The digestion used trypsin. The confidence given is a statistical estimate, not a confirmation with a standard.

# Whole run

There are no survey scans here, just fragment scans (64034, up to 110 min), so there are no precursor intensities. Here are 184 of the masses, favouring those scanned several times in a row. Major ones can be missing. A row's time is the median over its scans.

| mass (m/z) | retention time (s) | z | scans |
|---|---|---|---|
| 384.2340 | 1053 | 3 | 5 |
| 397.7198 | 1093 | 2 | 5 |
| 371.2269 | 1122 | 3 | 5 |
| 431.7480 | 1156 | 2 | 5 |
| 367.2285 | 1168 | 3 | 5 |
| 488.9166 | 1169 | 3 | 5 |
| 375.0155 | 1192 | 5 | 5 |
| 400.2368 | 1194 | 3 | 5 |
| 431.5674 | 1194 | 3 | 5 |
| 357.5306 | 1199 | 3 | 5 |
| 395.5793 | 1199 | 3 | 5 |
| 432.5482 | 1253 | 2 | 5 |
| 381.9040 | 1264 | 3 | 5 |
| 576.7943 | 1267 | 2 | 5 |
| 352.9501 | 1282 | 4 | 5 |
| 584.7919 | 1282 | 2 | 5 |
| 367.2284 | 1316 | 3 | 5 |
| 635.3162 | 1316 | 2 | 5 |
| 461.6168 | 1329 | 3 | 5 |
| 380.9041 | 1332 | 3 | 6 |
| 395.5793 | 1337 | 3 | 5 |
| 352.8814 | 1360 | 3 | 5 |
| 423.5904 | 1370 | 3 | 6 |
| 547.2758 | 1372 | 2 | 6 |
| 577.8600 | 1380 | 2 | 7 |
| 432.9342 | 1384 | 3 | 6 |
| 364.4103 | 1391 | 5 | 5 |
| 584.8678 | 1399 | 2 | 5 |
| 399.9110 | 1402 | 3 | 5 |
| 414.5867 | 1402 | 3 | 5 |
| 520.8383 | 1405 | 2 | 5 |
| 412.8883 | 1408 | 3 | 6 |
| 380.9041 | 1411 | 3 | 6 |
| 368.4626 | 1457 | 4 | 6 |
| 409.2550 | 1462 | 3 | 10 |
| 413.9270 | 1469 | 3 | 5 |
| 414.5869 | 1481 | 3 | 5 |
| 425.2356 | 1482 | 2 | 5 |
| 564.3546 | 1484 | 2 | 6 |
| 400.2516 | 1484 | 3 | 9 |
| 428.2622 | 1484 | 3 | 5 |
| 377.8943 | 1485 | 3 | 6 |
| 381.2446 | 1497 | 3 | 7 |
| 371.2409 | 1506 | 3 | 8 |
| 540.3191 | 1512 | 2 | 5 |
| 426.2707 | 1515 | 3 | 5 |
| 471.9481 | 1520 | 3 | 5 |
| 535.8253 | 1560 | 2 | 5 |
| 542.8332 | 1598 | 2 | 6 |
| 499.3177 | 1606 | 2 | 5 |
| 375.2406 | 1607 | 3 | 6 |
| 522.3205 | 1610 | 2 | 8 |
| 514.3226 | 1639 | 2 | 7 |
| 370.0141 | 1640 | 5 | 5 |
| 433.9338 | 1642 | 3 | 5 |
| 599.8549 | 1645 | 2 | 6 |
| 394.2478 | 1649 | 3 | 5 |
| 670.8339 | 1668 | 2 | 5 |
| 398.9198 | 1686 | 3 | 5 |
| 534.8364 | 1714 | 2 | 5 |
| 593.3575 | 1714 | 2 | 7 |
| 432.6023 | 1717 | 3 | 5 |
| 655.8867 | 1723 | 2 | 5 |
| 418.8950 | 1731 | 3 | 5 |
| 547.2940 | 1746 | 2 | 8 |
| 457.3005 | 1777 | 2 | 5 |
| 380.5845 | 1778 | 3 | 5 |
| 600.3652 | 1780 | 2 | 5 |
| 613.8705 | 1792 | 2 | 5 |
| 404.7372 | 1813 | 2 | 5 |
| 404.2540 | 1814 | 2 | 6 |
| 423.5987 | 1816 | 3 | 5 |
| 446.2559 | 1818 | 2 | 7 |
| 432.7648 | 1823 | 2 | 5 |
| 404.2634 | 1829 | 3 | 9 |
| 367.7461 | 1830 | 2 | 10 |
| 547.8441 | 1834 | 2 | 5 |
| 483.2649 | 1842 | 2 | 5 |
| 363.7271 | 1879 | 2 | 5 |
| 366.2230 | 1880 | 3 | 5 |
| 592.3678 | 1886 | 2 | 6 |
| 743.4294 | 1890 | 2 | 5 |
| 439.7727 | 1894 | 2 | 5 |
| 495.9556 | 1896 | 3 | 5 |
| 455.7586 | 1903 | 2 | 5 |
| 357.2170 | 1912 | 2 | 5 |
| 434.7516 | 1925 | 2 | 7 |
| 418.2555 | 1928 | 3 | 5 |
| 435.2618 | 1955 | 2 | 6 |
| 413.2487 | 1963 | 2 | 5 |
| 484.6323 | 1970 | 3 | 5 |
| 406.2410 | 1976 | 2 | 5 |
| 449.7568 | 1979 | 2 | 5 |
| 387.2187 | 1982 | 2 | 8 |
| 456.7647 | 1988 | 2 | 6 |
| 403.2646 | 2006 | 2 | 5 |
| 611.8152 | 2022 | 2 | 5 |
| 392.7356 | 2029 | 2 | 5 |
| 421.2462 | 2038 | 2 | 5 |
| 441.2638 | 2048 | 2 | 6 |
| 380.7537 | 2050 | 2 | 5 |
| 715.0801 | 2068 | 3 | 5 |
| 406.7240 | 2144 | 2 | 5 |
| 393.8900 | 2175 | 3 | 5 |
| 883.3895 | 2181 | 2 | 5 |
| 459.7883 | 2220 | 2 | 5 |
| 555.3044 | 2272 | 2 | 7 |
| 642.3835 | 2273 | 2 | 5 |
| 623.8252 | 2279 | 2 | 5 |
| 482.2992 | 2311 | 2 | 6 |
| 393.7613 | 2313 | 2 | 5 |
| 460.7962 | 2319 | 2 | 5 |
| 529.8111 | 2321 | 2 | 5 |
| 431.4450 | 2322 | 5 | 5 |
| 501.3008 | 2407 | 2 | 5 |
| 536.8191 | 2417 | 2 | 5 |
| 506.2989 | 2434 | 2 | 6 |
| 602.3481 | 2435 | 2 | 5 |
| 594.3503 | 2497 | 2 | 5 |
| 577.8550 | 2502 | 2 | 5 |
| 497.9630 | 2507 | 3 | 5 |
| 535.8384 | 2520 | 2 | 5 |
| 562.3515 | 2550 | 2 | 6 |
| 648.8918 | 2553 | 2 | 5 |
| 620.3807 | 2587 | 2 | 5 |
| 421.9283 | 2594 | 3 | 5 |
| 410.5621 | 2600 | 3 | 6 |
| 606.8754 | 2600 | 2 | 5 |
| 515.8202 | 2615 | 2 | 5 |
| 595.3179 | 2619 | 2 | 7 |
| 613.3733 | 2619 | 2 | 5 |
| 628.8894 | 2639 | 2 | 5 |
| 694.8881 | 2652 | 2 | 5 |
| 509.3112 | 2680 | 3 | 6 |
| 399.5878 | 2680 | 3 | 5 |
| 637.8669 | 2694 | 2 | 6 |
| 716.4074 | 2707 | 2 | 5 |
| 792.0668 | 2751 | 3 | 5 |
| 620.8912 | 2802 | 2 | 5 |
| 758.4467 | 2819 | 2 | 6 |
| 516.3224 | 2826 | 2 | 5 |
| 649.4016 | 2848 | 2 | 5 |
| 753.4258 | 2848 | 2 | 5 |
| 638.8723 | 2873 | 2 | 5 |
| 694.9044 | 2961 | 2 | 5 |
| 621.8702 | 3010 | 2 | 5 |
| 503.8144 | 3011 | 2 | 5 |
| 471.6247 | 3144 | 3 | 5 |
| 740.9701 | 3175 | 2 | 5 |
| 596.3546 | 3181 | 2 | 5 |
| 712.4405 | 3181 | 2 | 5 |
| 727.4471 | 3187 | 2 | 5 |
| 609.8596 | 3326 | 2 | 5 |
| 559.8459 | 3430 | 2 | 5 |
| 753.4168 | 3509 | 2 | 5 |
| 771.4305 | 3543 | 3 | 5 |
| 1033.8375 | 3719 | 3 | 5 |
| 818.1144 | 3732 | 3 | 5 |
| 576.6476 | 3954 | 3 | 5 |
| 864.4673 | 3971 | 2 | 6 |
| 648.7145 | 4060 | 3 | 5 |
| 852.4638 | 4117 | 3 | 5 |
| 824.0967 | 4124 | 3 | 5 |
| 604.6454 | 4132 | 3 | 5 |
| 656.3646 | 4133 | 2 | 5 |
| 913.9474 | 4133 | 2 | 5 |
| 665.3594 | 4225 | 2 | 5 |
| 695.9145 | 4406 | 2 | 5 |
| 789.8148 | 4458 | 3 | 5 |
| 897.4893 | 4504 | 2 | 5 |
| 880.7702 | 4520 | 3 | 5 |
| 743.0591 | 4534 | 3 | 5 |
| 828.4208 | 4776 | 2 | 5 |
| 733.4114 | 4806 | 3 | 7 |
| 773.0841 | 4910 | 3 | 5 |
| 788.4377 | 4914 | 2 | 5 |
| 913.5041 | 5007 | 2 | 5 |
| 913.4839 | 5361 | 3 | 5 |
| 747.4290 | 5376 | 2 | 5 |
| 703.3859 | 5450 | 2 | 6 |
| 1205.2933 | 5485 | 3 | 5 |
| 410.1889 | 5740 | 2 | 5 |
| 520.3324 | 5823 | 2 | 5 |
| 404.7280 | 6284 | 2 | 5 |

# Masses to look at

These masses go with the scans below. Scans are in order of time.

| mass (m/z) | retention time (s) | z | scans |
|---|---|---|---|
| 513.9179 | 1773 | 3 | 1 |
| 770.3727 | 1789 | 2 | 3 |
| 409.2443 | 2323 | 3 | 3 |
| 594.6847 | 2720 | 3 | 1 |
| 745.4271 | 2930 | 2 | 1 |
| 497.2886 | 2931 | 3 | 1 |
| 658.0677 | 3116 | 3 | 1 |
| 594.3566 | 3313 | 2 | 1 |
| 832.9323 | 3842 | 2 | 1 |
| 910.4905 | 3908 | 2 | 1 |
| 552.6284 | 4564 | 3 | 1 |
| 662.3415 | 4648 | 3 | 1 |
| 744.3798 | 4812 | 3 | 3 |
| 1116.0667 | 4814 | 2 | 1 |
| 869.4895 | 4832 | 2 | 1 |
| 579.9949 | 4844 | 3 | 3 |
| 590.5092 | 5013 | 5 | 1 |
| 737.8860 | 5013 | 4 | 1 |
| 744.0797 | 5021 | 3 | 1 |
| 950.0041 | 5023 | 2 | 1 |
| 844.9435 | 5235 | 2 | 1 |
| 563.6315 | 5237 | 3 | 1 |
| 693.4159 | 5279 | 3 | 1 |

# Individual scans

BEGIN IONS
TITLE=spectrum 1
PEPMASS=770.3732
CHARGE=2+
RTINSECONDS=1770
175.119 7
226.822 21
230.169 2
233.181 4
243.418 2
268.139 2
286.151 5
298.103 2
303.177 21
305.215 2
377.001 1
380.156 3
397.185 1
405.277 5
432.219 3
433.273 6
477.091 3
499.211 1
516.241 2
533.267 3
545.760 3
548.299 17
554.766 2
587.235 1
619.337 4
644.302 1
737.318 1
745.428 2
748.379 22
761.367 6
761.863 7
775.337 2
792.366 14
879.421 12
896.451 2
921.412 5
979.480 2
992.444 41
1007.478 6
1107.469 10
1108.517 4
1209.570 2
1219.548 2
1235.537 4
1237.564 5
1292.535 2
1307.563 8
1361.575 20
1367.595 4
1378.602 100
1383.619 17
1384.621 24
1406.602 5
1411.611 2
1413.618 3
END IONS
Possible peptides:
1. [+304.2071]-QDAEMQTEQR - 99%
Ion assignments:
mz,ion
175.119,y1
286.151,y2-NH3
303.177,y2
305.215,intact tag
405.277,a1
432.219,y3
433.273,b1
516.241,y4-NH3
533.267,y4
548.299,b2
619.337,b3
644.302,y5-NH3
748.379,b4
761.367,precursor-H2O²⁺
761.863,precursor-NH3²⁺
775.337,y6-NH3
792.366,y6
879.421,b5
921.412,y7
979.480,a6
992.444,y8
1007.478,b6
1107.469,y9
1108.517,b7
1209.570,a8
1219.548,b8-H2O
1237.564,b8

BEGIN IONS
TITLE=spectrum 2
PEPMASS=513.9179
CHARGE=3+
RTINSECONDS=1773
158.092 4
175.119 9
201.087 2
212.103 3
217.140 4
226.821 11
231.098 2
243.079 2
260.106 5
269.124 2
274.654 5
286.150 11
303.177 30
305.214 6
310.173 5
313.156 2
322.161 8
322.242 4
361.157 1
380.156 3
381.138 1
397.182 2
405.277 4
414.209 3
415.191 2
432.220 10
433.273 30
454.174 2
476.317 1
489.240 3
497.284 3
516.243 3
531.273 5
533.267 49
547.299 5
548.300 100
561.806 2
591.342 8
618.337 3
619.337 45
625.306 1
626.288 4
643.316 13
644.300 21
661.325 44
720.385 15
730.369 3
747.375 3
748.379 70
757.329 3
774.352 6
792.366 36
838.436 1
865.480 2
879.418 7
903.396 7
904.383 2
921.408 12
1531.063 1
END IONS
Same neutral mass as scan 1, at another charge and at about the same time. Shared peaks include scan 1's b4, b5, y1, y2, y3, y4, y6 and y7.
Possible peptides:
1. [+304.2071]-QDAEMQTEQR - 99%
Ion assignments:
mz,ion
158.092,y1-NH3
175.119,y1
201.087,int. AE
231.098,int. TE
260.106,int. MQ
286.150,y2-NH3
303.177,y2
305.214,intact tag
322.161,y5-H2O²⁺
405.277,a1
414.209,y3-H2O
415.191,y3-NH3
432.220,y3
433.273,b1
516.243,y4-NH3
531.273,b2-NH3
533.267,y4
548.300,b2
591.342,a3
619.337,b3
643.316,y5-H2O
644.300,y5-NH3
661.325,y5
720.385,a4
730.369,b4-H2O
748.379,b4
774.352,y6-H2O
792.366,y6
879.418,b5
903.396,y7-H2O
904.383,y7-NH3
921.408,y7

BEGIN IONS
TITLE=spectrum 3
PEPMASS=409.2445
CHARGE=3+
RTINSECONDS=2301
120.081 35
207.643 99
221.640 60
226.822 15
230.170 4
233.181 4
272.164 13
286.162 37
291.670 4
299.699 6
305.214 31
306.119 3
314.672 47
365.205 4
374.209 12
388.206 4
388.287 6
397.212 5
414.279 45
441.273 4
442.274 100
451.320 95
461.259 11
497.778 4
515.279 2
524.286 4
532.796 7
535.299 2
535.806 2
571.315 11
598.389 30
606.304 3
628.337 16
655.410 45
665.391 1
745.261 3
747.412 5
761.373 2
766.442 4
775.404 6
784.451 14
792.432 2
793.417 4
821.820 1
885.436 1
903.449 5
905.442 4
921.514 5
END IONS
Possible peptides: no peptide assigned

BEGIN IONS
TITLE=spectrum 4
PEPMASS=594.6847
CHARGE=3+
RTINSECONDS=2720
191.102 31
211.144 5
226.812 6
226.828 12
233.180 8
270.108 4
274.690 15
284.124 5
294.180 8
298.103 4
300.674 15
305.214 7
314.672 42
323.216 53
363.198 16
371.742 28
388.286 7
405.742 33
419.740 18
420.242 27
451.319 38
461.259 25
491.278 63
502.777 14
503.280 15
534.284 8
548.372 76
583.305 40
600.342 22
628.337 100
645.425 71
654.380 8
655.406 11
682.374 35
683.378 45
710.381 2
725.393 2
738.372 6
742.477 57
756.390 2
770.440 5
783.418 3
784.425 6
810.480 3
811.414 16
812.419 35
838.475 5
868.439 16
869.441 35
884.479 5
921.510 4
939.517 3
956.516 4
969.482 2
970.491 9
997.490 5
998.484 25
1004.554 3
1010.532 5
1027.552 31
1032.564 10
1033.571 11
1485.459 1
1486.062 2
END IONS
Possible peptides:
1. [+304.2071]-ADHPLTTPPPK[+304.2071] - 98%
Ion assignments:
mz,ion
211.144,int. PL
274.690,y2²⁺
305.214,intact tag
314.672,b3²⁺
323.216,y3²⁺
363.198,b4²⁺
371.742,y4²⁺
419.740,b5²⁺
451.319,y1
461.259,b6-H2O²⁺
491.278,b2
548.372,y2
600.342,a3
628.337,b3
645.425,y3
725.393,b4
742.477,y4
810.480,a5
838.475,b5
921.510,b6-H2O
939.517,b6

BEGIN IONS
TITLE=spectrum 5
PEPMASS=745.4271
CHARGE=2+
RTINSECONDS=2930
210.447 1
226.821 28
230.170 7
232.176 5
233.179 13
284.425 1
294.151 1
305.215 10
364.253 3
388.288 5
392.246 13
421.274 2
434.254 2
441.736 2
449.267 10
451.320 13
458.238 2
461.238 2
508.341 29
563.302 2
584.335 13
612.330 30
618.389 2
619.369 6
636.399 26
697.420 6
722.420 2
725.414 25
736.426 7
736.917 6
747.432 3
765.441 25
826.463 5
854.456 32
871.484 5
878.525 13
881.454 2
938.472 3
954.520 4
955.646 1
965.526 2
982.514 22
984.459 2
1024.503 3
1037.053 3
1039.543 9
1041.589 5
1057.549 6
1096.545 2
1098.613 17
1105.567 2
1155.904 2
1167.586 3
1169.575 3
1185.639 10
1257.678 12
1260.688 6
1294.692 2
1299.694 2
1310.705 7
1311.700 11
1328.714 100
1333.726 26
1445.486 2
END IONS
Possible peptides:
1. [+304.2071]-SGYLEQGK[+304.2071] - 99%
Ion assignments:
mz,ion
305.215,intact tag
364.253,a1
392.246,b1
421.274,a2
449.267,b2
451.320,y1
508.341,y2
584.335,a3
612.330,b3
618.389,y3-H2O
619.369,y3-NH3
636.399,y3
697.420,a4
725.414,b4
736.426,precursor-H2O²⁺
736.917,precursor-NH3²⁺
747.432,y4-H2O
765.441,y4
826.463,a5
854.456,b5
878.525,y5
954.520,a6
982.514,b6
1039.543,b7
1041.589,y6
1098.613,y7

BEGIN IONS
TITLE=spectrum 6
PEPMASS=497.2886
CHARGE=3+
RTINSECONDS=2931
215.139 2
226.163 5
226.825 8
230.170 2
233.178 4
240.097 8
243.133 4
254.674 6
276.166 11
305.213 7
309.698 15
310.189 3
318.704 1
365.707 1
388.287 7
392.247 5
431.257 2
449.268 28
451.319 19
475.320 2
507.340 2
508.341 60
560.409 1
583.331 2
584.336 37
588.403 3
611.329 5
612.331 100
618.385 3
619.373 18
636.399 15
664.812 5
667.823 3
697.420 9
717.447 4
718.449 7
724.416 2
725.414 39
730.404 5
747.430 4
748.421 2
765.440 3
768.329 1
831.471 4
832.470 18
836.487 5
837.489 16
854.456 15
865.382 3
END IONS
The same neutral mass as scan 5, in a different charge state and at about the same time. The peaks in common include that scan's b2, b3, b4, b5, y1, y2, y3 and y4.
Possible peptides:
1. [+304.2071]-SGYLEQGK[+304.2071] - 99%
Ion assignments:
mz,ion
215.139,int. LE-CO
226.163,y1²⁺
243.133,int. LE
254.674,y2²⁺
305.213,intact tag
310.189,y3-NH3²⁺
318.704,y3²⁺
392.247,b1
431.257,b2-H2O
449.268,b2
451.319,y1
508.341,y2
584.336,a3
612.331,b3
618.385,y3-H2O
619.373,y3-NH3
636.399,y3
697.420,a4
725.414,b4
747.430,y4-H2O
748.421,y4-NH3
765.440,y4
854.456,b5

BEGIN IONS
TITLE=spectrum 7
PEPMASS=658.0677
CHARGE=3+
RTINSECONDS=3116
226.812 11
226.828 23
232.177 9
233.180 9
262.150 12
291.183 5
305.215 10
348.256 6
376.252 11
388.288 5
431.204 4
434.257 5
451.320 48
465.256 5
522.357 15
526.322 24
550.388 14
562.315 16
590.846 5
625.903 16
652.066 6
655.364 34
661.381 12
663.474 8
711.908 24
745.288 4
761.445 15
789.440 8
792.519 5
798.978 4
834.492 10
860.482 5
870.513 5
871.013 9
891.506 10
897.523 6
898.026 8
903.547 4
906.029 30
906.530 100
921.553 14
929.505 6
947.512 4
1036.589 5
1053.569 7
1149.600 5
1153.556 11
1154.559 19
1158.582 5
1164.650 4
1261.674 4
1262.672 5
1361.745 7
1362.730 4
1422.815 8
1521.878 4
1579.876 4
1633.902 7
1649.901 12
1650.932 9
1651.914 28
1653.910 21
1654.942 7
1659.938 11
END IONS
Possible peptides:
1. [+304.2071]-AK[+304.2071]GADEELVK[+304.2071] - 99%
Ion assignments:
mz,ion
305.215,intact tag
348.256,a1
376.252,b1
451.320,y1
526.322,b5²⁺
550.388,y2
590.846,b6²⁺
652.066,precursor-H2O³⁺
655.364,b7²⁺
663.474,y3
711.908,b8²⁺
761.445,b9²⁺
792.519,y4
798.978,y9²⁺
903.547,y5-H2O
921.553,y5
1036.589,y6
1164.650,y8
1422.815,b8
1521.878,b9

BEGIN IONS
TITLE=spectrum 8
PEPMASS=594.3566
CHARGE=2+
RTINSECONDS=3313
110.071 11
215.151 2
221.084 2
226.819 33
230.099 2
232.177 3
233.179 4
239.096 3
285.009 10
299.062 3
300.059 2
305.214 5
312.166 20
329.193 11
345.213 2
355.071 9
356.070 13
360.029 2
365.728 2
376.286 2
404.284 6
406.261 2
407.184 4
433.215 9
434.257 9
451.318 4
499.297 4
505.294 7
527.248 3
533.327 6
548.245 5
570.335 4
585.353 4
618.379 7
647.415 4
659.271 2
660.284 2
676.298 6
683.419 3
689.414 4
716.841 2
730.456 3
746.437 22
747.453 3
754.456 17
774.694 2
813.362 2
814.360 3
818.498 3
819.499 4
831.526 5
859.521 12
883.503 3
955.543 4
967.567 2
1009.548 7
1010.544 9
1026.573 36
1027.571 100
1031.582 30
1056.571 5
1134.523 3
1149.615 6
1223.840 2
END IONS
Possible peptides:
1. [+304.2071]-EALAGLPGR - 99%
Ion assignments:
mz,ion
305.214,intact tag
312.166,y3-NH3
329.193,y3
406.261,a1
434.257,b1
499.297,y5
505.294,b2
570.335,y6
585.353,precursor-H2O²⁺
618.379,b3
683.419,y7
689.414,b4
746.437,b5
754.456,y8
831.526,a6
859.521,b6
Further peaks fit a co-eluting peptide: [+304.2071]-VELTAFHQDGSNR (3+, m/z 593.31): y4 433.215, b2 533.327, y5 548.245, y6 676.298, b4 747.453, y7 813.362, b5 818.498

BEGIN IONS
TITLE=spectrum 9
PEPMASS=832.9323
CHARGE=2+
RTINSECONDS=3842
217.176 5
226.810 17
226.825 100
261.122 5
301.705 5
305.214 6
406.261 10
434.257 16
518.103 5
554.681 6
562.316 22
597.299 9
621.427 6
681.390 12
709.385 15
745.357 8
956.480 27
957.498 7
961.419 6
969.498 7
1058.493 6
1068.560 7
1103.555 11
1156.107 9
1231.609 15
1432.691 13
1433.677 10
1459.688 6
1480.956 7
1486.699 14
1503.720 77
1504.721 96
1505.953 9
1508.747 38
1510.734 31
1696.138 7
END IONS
Possible peptides:
1. [+304.2071]-EQFPYVGTTYR - 99%
Ion assignments:
mz,ion
305.214,intact tag
406.261,a1
434.257,b1
562.316,b2
597.299,y5
681.390,a3
709.385,b3
956.480,y8
969.498,b5
1068.560,b6
1103.555,y9
1231.609,y10

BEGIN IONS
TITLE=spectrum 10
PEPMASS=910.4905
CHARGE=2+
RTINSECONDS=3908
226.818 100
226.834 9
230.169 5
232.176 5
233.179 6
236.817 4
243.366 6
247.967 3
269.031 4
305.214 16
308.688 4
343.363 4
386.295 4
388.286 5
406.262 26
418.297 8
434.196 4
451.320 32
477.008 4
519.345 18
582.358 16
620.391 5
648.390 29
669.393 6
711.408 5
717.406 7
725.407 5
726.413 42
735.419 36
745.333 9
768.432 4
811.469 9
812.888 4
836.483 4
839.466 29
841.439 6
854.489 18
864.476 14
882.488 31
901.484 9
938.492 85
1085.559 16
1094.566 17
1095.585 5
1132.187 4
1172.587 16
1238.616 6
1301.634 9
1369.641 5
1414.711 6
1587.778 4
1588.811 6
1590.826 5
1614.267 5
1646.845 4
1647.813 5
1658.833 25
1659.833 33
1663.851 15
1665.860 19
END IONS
Possible peptides:
1. [+304.2071]-TIESFPDGSMK[+304.2071] - 99%
Ion assignments:
mz,ion
305.214,intact tag
406.262,b1
451.320,y1
519.345,b2
582.358,y2
620.391,a3
648.390,b3
669.393,y3
717.406,b4-H2O
726.413,y4
735.419,b4
841.439,y5
854.489,a5
864.476,b5-H2O
882.488,b5
901.484,precursor-H2O²⁺
938.492,y6
1085.559,y7
1094.566,b7
1172.587,y8
1238.616,b9
1301.634,y9
1414.711,y10

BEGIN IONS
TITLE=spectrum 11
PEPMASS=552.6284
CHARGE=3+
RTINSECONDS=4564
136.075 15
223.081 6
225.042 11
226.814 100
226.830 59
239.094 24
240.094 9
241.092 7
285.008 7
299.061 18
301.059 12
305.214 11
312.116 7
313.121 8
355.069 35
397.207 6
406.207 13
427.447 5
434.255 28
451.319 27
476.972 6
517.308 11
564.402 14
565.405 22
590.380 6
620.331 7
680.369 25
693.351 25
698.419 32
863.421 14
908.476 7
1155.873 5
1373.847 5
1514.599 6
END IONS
Possible peptides:
1. [+304.2071]-EWQDIYTQLR - 99%
Ion assignments:
mz,ion
136.075,Imm-Y
305.214,intact tag
434.255,b1
517.308,y4
620.331,b2
680.369,y5
863.421,b4
908.476,y7

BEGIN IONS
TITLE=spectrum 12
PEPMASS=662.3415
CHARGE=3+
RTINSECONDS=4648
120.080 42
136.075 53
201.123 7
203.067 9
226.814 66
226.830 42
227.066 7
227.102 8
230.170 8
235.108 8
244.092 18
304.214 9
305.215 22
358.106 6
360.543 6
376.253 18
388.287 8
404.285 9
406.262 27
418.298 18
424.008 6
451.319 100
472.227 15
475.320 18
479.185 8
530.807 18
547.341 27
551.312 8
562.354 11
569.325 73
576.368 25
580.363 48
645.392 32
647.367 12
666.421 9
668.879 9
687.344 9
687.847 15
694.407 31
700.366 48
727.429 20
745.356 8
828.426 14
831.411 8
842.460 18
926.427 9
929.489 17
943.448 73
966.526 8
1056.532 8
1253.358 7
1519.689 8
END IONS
Possible peptides:
1. [+304.2071]-TYMQDLSDFEK[+304.2071] - 99%
Ion assignments:
mz,ion
120.080,Imm-F
136.075,Imm-Y
201.123,int. LS
203.067,int. SD
244.092,int. QD
305.215,intact tag
406.262,b1
451.319,y1
551.312,b2-H2O
562.354,y2-H2O
569.325,b2
580.363,y2
700.366,b3
727.429,y3
828.426,b4
842.460,y4
926.427,b5-NH3
929.489,y5
943.448,b5
1056.532,b6

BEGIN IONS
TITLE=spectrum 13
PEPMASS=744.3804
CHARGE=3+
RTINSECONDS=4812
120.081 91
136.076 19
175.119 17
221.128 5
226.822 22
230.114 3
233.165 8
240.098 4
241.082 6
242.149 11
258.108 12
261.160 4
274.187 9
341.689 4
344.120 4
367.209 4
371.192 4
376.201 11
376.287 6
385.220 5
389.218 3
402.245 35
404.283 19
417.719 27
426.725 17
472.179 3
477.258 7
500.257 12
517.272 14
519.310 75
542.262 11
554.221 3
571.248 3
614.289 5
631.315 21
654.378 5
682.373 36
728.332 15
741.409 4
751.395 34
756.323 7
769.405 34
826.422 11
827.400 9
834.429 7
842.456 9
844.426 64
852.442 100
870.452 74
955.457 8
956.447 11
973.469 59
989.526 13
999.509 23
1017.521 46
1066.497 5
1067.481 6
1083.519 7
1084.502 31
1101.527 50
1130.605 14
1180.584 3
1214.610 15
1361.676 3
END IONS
Possible peptides:
1. [+304.2071]-VDYSTFLQEVNNDQVR - 99%
Ion assignments:
mz,ion
120.081,Imm-F
136.076,Imm-Y
175.119,y1
230.114,int. QE-CO
233.165,int. FL-CO
240.098,int. QE-H2O
242.149,int. LQ
258.108,int. QE
261.160,int. FL
274.187,y2
344.120,int. NND
371.192,int. LQE
376.287,a1
385.220,y3-NH3
389.218,int. FLQ
402.245,y3
404.283,b1
472.179,int. NNDQ
517.272,y4
519.310,b2
542.262,y9-H2O²⁺
614.289,y5-NH3
631.315,y5
654.378,a3
682.373,b3
728.332,y6-NH3
741.409,a4
751.395,b4-H2O
769.405,b4
826.422,y7-H2O
827.400,y7-NH3
842.456,a5
844.426,y7
852.442,b5-H2O
870.452,b5
955.457,y8-H2O
956.447,y8-NH3
973.469,y8
989.526,a6
999.509,b6-H2O
1017.521,b6
1083.519,y9-H2O
1084.502,y9-NH3
1101.527,y9
1130.605,b7
1214.610,y10
1361.676,y11

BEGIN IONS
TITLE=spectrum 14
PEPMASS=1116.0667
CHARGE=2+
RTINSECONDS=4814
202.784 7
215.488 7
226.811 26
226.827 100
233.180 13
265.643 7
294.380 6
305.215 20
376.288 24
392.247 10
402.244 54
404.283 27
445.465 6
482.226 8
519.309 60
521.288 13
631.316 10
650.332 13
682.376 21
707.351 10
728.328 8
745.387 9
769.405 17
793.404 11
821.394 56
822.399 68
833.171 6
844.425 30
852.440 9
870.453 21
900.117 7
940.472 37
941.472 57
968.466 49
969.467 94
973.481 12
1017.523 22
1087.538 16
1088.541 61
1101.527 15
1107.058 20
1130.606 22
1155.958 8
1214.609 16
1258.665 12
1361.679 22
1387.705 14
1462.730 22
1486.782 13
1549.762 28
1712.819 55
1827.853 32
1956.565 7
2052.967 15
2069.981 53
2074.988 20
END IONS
Same neutral mass as scan 13, in a different charge state and at about the same time. The peaks in common include that scan's b6, b7, y3, y5, y7, y9, y10 and y11.
Possible peptides:
1. [+304.2071]-VDYSTFLQEVNNDQVR - 99%
Ion assignments:
mz,ion
305.215,intact tag
376.288,a1
402.244,y3
404.283,b1
519.309,b2
631.316,y5
682.376,b3
728.328,y6-NH3
769.405,b4
844.425,y7
852.440,b5-H2O
870.453,b5
1017.523,b6
1101.527,y9
1107.058,precursor-H2O²⁺
1130.606,b7
1214.609,y10
1258.665,b8
1361.679,y11
1387.705,b9
1462.730,y12
1486.782,b10
1549.762,y13
1712.819,y14
1827.853,y15

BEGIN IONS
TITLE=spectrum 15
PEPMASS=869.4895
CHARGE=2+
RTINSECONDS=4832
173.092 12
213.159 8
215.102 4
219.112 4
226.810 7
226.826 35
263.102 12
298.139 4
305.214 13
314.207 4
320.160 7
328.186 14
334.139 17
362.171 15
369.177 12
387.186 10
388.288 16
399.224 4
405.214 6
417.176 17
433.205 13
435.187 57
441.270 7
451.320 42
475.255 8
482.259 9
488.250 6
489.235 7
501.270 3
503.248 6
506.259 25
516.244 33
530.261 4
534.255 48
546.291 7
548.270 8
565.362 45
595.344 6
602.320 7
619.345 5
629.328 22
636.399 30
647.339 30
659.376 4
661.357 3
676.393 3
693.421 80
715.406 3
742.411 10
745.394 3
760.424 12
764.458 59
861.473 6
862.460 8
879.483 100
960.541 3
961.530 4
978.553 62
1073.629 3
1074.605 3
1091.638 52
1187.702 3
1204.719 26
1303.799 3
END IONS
Possible peptides:
1. TAFDVILVDAGANK[+304.2071] - 99%
Ion assignments:
mz,ion
173.092,b2
213.159,int. VI
215.102,int. DV
219.112,int. AF
263.102,int. FD
305.214,intact tag
320.160,b3
328.186,int. DVI
334.139,int. AFD
362.171,int. FDV
399.224,int. LVDA
417.176,b4-H2O
433.205,int. AFDV
435.187,b4
441.270,int. DVIL
451.320,y1
475.255,int. FDVI
506.259,a5
516.244,b5-H2O
534.255,b5
565.362,y2
619.345,a6
629.328,b6-H2O
636.399,y3
647.339,b6
676.393,y4-NH3
693.421,y4
742.411,b7-H2O
760.424,b7
764.458,y5
861.473,y6-H2O
862.460,y6-NH3
879.483,y6
960.541,y7-H2O
961.530,y7-NH3
978.553,y7
1073.629,y8-H2O
1074.605,y8-NH3
1091.638,y8
1187.702,y9-NH3
1204.719,y9
1303.799,y10

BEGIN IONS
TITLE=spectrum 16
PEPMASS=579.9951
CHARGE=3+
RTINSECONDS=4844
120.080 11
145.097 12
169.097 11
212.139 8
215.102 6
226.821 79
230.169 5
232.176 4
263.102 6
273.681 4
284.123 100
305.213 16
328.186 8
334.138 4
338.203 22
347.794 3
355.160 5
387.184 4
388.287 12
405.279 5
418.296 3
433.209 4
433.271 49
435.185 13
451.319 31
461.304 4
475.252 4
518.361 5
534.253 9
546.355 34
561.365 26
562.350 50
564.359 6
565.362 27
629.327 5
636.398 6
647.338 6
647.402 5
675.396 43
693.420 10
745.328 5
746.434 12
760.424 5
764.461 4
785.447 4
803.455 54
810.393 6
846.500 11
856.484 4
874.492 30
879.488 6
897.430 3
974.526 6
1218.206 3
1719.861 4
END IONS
Same neutral mass as scan 15, at another charge and at about the same time. The peaks in common include that scan's b6, b7, y1, y2, y3, y4, y5 and y6.
Possible peptides:
1. TAFDVILVDAGANK[+304.2071] - 99%
Ion assignments:
mz,ion
120.080,Imm-F
145.097,a2
305.213,intact tag
435.185,b4
451.319,y1
534.253,b5
565.362,y2
629.327,b6-H2O
636.398,y3
647.338,b6
693.420,y4
760.424,b7
764.461,y5
879.488,y6
974.526,b9

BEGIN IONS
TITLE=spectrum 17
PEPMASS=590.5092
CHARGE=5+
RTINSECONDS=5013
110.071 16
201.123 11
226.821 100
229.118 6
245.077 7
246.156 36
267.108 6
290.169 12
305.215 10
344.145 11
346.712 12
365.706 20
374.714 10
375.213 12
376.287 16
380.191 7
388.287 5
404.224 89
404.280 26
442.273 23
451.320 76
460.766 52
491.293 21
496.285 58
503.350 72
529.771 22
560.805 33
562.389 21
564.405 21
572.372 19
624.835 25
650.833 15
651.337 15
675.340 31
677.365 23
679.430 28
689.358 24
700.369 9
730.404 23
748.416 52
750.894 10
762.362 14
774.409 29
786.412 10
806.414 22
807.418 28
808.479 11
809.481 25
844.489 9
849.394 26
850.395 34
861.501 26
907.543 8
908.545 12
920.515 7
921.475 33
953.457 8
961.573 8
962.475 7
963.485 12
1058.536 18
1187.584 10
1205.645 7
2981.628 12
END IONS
Possible peptides:
1. [+304.2071]-HHLDLAEGAEATVIEHFVSLNDAR - 99%
Ion assignments:
mz,ion
110.071,Imm-H
246.156,y2
290.169,b2²⁺
305.215,intact tag
346.712,b3²⁺
380.191,int. IEH
404.224,b4²⁺
442.273,b1
460.766,b5²⁺
496.285,b6²⁺
529.771,y9²⁺
560.805,b7²⁺
624.835,b9²⁺
650.833,y11²⁺
651.337,y11²⁺ M+1
675.340,y6
689.358,b10²⁺
700.369,y12²⁺
750.894,y13²⁺
774.409,y7
786.412,y14²⁺
921.475,y8
1058.536,y9
1187.584,y10

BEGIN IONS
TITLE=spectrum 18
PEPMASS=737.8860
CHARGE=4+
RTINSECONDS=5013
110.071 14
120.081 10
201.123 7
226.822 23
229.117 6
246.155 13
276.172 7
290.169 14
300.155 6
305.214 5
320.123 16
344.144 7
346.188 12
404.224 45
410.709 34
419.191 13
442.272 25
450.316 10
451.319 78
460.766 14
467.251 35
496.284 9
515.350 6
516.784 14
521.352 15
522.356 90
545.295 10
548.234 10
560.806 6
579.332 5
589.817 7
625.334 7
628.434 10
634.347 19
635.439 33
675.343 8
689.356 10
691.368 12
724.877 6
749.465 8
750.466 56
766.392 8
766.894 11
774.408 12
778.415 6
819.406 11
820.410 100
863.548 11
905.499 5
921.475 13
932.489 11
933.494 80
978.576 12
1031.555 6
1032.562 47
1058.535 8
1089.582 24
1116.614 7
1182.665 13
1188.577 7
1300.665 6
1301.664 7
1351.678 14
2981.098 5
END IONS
Same neutral mass as scan 17, in a different charge state and at about the same time. The peaks in common include that scan's b6²⁺, b7²⁺, b10²⁺, y2, y6, y7, y8 and y9.
Possible peptides:
1. [+304.2071]-HHLDLAEGAEATVIEHFVSLNDAR - 99%
Ion assignments:
mz,ion
110.071,Imm-H
120.081,Imm-F
246.155,y2
290.169,b2²⁺
300.155,int. DLA
305.214,intact tag
404.224,b4²⁺
442.272,b1
460.766,b5²⁺
467.251,y12³⁺
496.284,b6²⁺
560.806,b7²⁺
579.332,b2
675.343,y6
689.356,b10²⁺
691.368,y12-H2O²⁺
724.877,b11²⁺
766.392,b12-H2O²⁺
766.894,b12-H2O²⁺ M+1
774.408,y7
921.475,y8
1058.535,y9
1300.665,y11
1301.664,y11 M+1

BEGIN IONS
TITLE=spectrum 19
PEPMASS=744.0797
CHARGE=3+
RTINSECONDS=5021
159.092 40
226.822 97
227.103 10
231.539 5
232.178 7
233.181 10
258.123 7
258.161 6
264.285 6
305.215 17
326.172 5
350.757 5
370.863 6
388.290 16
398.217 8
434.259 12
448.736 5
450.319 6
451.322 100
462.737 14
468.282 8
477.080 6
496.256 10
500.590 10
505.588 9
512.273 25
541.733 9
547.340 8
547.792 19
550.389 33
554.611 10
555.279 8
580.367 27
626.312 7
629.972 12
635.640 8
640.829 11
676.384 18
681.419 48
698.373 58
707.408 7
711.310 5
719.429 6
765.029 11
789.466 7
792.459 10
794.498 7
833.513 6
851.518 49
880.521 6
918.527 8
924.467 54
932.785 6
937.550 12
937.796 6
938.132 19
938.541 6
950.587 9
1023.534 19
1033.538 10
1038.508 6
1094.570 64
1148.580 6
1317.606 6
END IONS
Possible peptides:
1. [+304.2071]-YTEPEVAWVGLTEK[+304.2071] - 99%
Ion assignments:
mz,ion
159.092,Imm-W
227.103,int. EP
258.123,int. AW
305.215,intact tag
326.172,int. PEV
451.322,y1
468.282,b1
580.367,y2
681.419,y3
698.373,b3
794.498,y4
833.513,y5-H2O
851.518,y5
924.467,b5
950.587,y6
1023.534,b6
1094.570,b7

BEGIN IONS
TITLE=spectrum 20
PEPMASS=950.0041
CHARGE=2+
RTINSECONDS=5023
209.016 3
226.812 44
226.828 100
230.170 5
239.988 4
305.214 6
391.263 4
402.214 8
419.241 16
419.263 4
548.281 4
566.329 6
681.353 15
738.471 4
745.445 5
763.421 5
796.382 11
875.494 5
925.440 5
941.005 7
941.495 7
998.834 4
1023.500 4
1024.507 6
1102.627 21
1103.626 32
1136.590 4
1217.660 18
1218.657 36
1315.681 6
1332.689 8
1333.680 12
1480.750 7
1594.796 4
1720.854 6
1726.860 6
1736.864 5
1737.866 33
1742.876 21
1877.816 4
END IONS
Possible peptides:
1. [+304.2071]-NFDNGATLTIEPFR - 45%
2. [+304.2071]-NFNDGATLTIEPFR - 15%
3. another sequence or form - 40%
These differ by one swap of neighbours.
Ion assignments (first sequence):
mz,ion
305.214,intact tag
391.263,a1
402.214,y3-NH3
419.241,y3
419.263,b1
548.281,y4
566.329,b2
681.353,b3
875.494,y7
941.005,precursor-H2O²⁺
941.495,precursor-NH3²⁺
1024.507,b7
1218.657,y11
1315.681,y12-H2O
1333.680,y12
1480.750,b11

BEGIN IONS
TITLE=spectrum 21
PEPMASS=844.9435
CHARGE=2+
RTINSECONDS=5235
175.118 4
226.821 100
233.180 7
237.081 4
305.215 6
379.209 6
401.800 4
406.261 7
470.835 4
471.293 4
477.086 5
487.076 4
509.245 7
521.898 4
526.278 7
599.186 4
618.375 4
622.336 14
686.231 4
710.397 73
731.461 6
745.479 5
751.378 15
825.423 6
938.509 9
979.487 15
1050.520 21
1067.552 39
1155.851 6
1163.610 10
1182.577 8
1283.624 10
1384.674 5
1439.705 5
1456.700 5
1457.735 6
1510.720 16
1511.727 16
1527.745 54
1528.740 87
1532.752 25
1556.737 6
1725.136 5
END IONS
Possible peptides:
1. [+304.2071]-TTDELDAIFFGR - 99%
Ion assignments:
mz,ion
175.118,y1
305.215,intact tag
379.209,y3
406.261,b1
509.245,y4-NH3
526.278,y4
622.336,b3
710.397,y6
751.378,b4
825.423,y7
938.509,y8
979.487,b6
1050.520,b7
1067.552,y9
1163.610,b8
1182.577,y10
1283.624,y11
1457.735,b10

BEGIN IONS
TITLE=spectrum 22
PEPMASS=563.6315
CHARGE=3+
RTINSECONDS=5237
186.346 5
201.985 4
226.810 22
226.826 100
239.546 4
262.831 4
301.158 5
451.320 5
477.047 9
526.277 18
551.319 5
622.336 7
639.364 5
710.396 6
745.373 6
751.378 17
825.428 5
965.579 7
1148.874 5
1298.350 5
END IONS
The same neutral mass as scan 21, at another charge and at about the same time. The peaks in common include that scan's b3, b4, y4, y6 and y7.
Possible peptides:
1. [+304.2071]-TTDELDAIFFGR - 99%
Ion assignments:
mz,ion
526.277,y4
622.336,b3
639.364,y5
710.396,y6
751.378,b4
825.428,y7

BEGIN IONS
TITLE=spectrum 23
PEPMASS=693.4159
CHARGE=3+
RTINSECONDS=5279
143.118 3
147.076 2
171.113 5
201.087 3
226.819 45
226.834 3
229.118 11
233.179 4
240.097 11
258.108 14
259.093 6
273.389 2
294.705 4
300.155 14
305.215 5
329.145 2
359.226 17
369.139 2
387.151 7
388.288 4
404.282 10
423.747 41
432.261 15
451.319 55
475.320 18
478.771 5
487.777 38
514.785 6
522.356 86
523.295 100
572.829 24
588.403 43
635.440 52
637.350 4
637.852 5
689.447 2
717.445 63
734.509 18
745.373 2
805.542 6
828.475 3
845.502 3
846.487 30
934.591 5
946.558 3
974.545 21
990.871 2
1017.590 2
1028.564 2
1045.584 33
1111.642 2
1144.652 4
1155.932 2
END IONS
Possible peptides:
1. [+304.2071]-VALEEQAVEAVLAK[+304.2071] - 99%
Ion assignments:
mz,ion
143.118,int. AV-CO
171.113,int. AV
201.087,int. EA
229.118,int. VE
240.097,int. EQ-H2O
258.108,int. EQ
259.093,int. EE
300.155,int. AVE
305.215,intact tag
329.145,int. EQA
369.139,int. EEQ-H2O
387.151,int. EEQ
404.282,b1
451.319,y1
475.320,b2
522.356,y2
588.403,b3
635.440,y3
689.447,a4
717.445,b4
734.509,y4
805.542,y5
828.475,b5-H2O
846.487,b5
934.591,y6
946.558,a6
974.545,b6
1017.590,a7
1028.564,b7-NH3
1045.584,b7
1144.652,b8

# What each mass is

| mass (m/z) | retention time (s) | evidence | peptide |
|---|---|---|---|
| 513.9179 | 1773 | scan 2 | [+304.2071]-QDAEMQTEQR |
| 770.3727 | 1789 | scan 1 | [+304.2071]-QDAEMQTEQR |
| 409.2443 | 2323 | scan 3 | unknown |
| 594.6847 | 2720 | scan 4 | [+304.2071]-ADHPLTTPPPK[+304.2071] |
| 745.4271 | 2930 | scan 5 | [+304.2071]-SGYLEQGK[+304.2071] |
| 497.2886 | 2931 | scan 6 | [+304.2071]-SGYLEQGK[+304.2071] |
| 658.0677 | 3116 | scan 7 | [+304.2071]-AK[+304.2071]GADEELVK[+304.2071] |
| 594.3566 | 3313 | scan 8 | [+304.2071]-EALAGLPGR |
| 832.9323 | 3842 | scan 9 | [+304.2071]-EQFPYVGTTYR |
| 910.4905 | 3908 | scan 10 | [+304.2071]-TIESFPDGSMK[+304.2071] |
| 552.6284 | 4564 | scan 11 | [+304.2071]-EWQDIYTQLR |
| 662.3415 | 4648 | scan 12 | [+304.2071]-TYMQDLSDFEK[+304.2071] |
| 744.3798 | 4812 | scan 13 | [+304.2071]-VDYSTFLQEVNNDQVR |
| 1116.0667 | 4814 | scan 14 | [+304.2071]-VDYSTFLQEVNNDQVR |
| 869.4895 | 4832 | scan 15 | TAFDVILVDAGANK[+304.2071] |
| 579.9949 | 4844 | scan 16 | TAFDVILVDAGANK[+304.2071] |
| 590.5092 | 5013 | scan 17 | [+304.2071]-HHLDLAEGAEATVIEHFVSLNDAR |
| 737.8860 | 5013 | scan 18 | [+304.2071]-HHLDLAEGAEATVIEHFVSLNDAR |
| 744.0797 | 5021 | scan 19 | [+304.2071]-YTEPEVAWVGLTEK[+304.2071] |
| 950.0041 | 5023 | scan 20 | [+304.2071]-NFDNGATLTIEPFR (only a guess) |
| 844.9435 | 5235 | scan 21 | [+304.2071]-TTDELDAIFFGR |
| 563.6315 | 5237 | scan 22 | [+304.2071]-TTDELDAIFFGR |
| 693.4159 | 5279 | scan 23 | [+304.2071]-VALEEQAVEAVLAK[+304.2071] |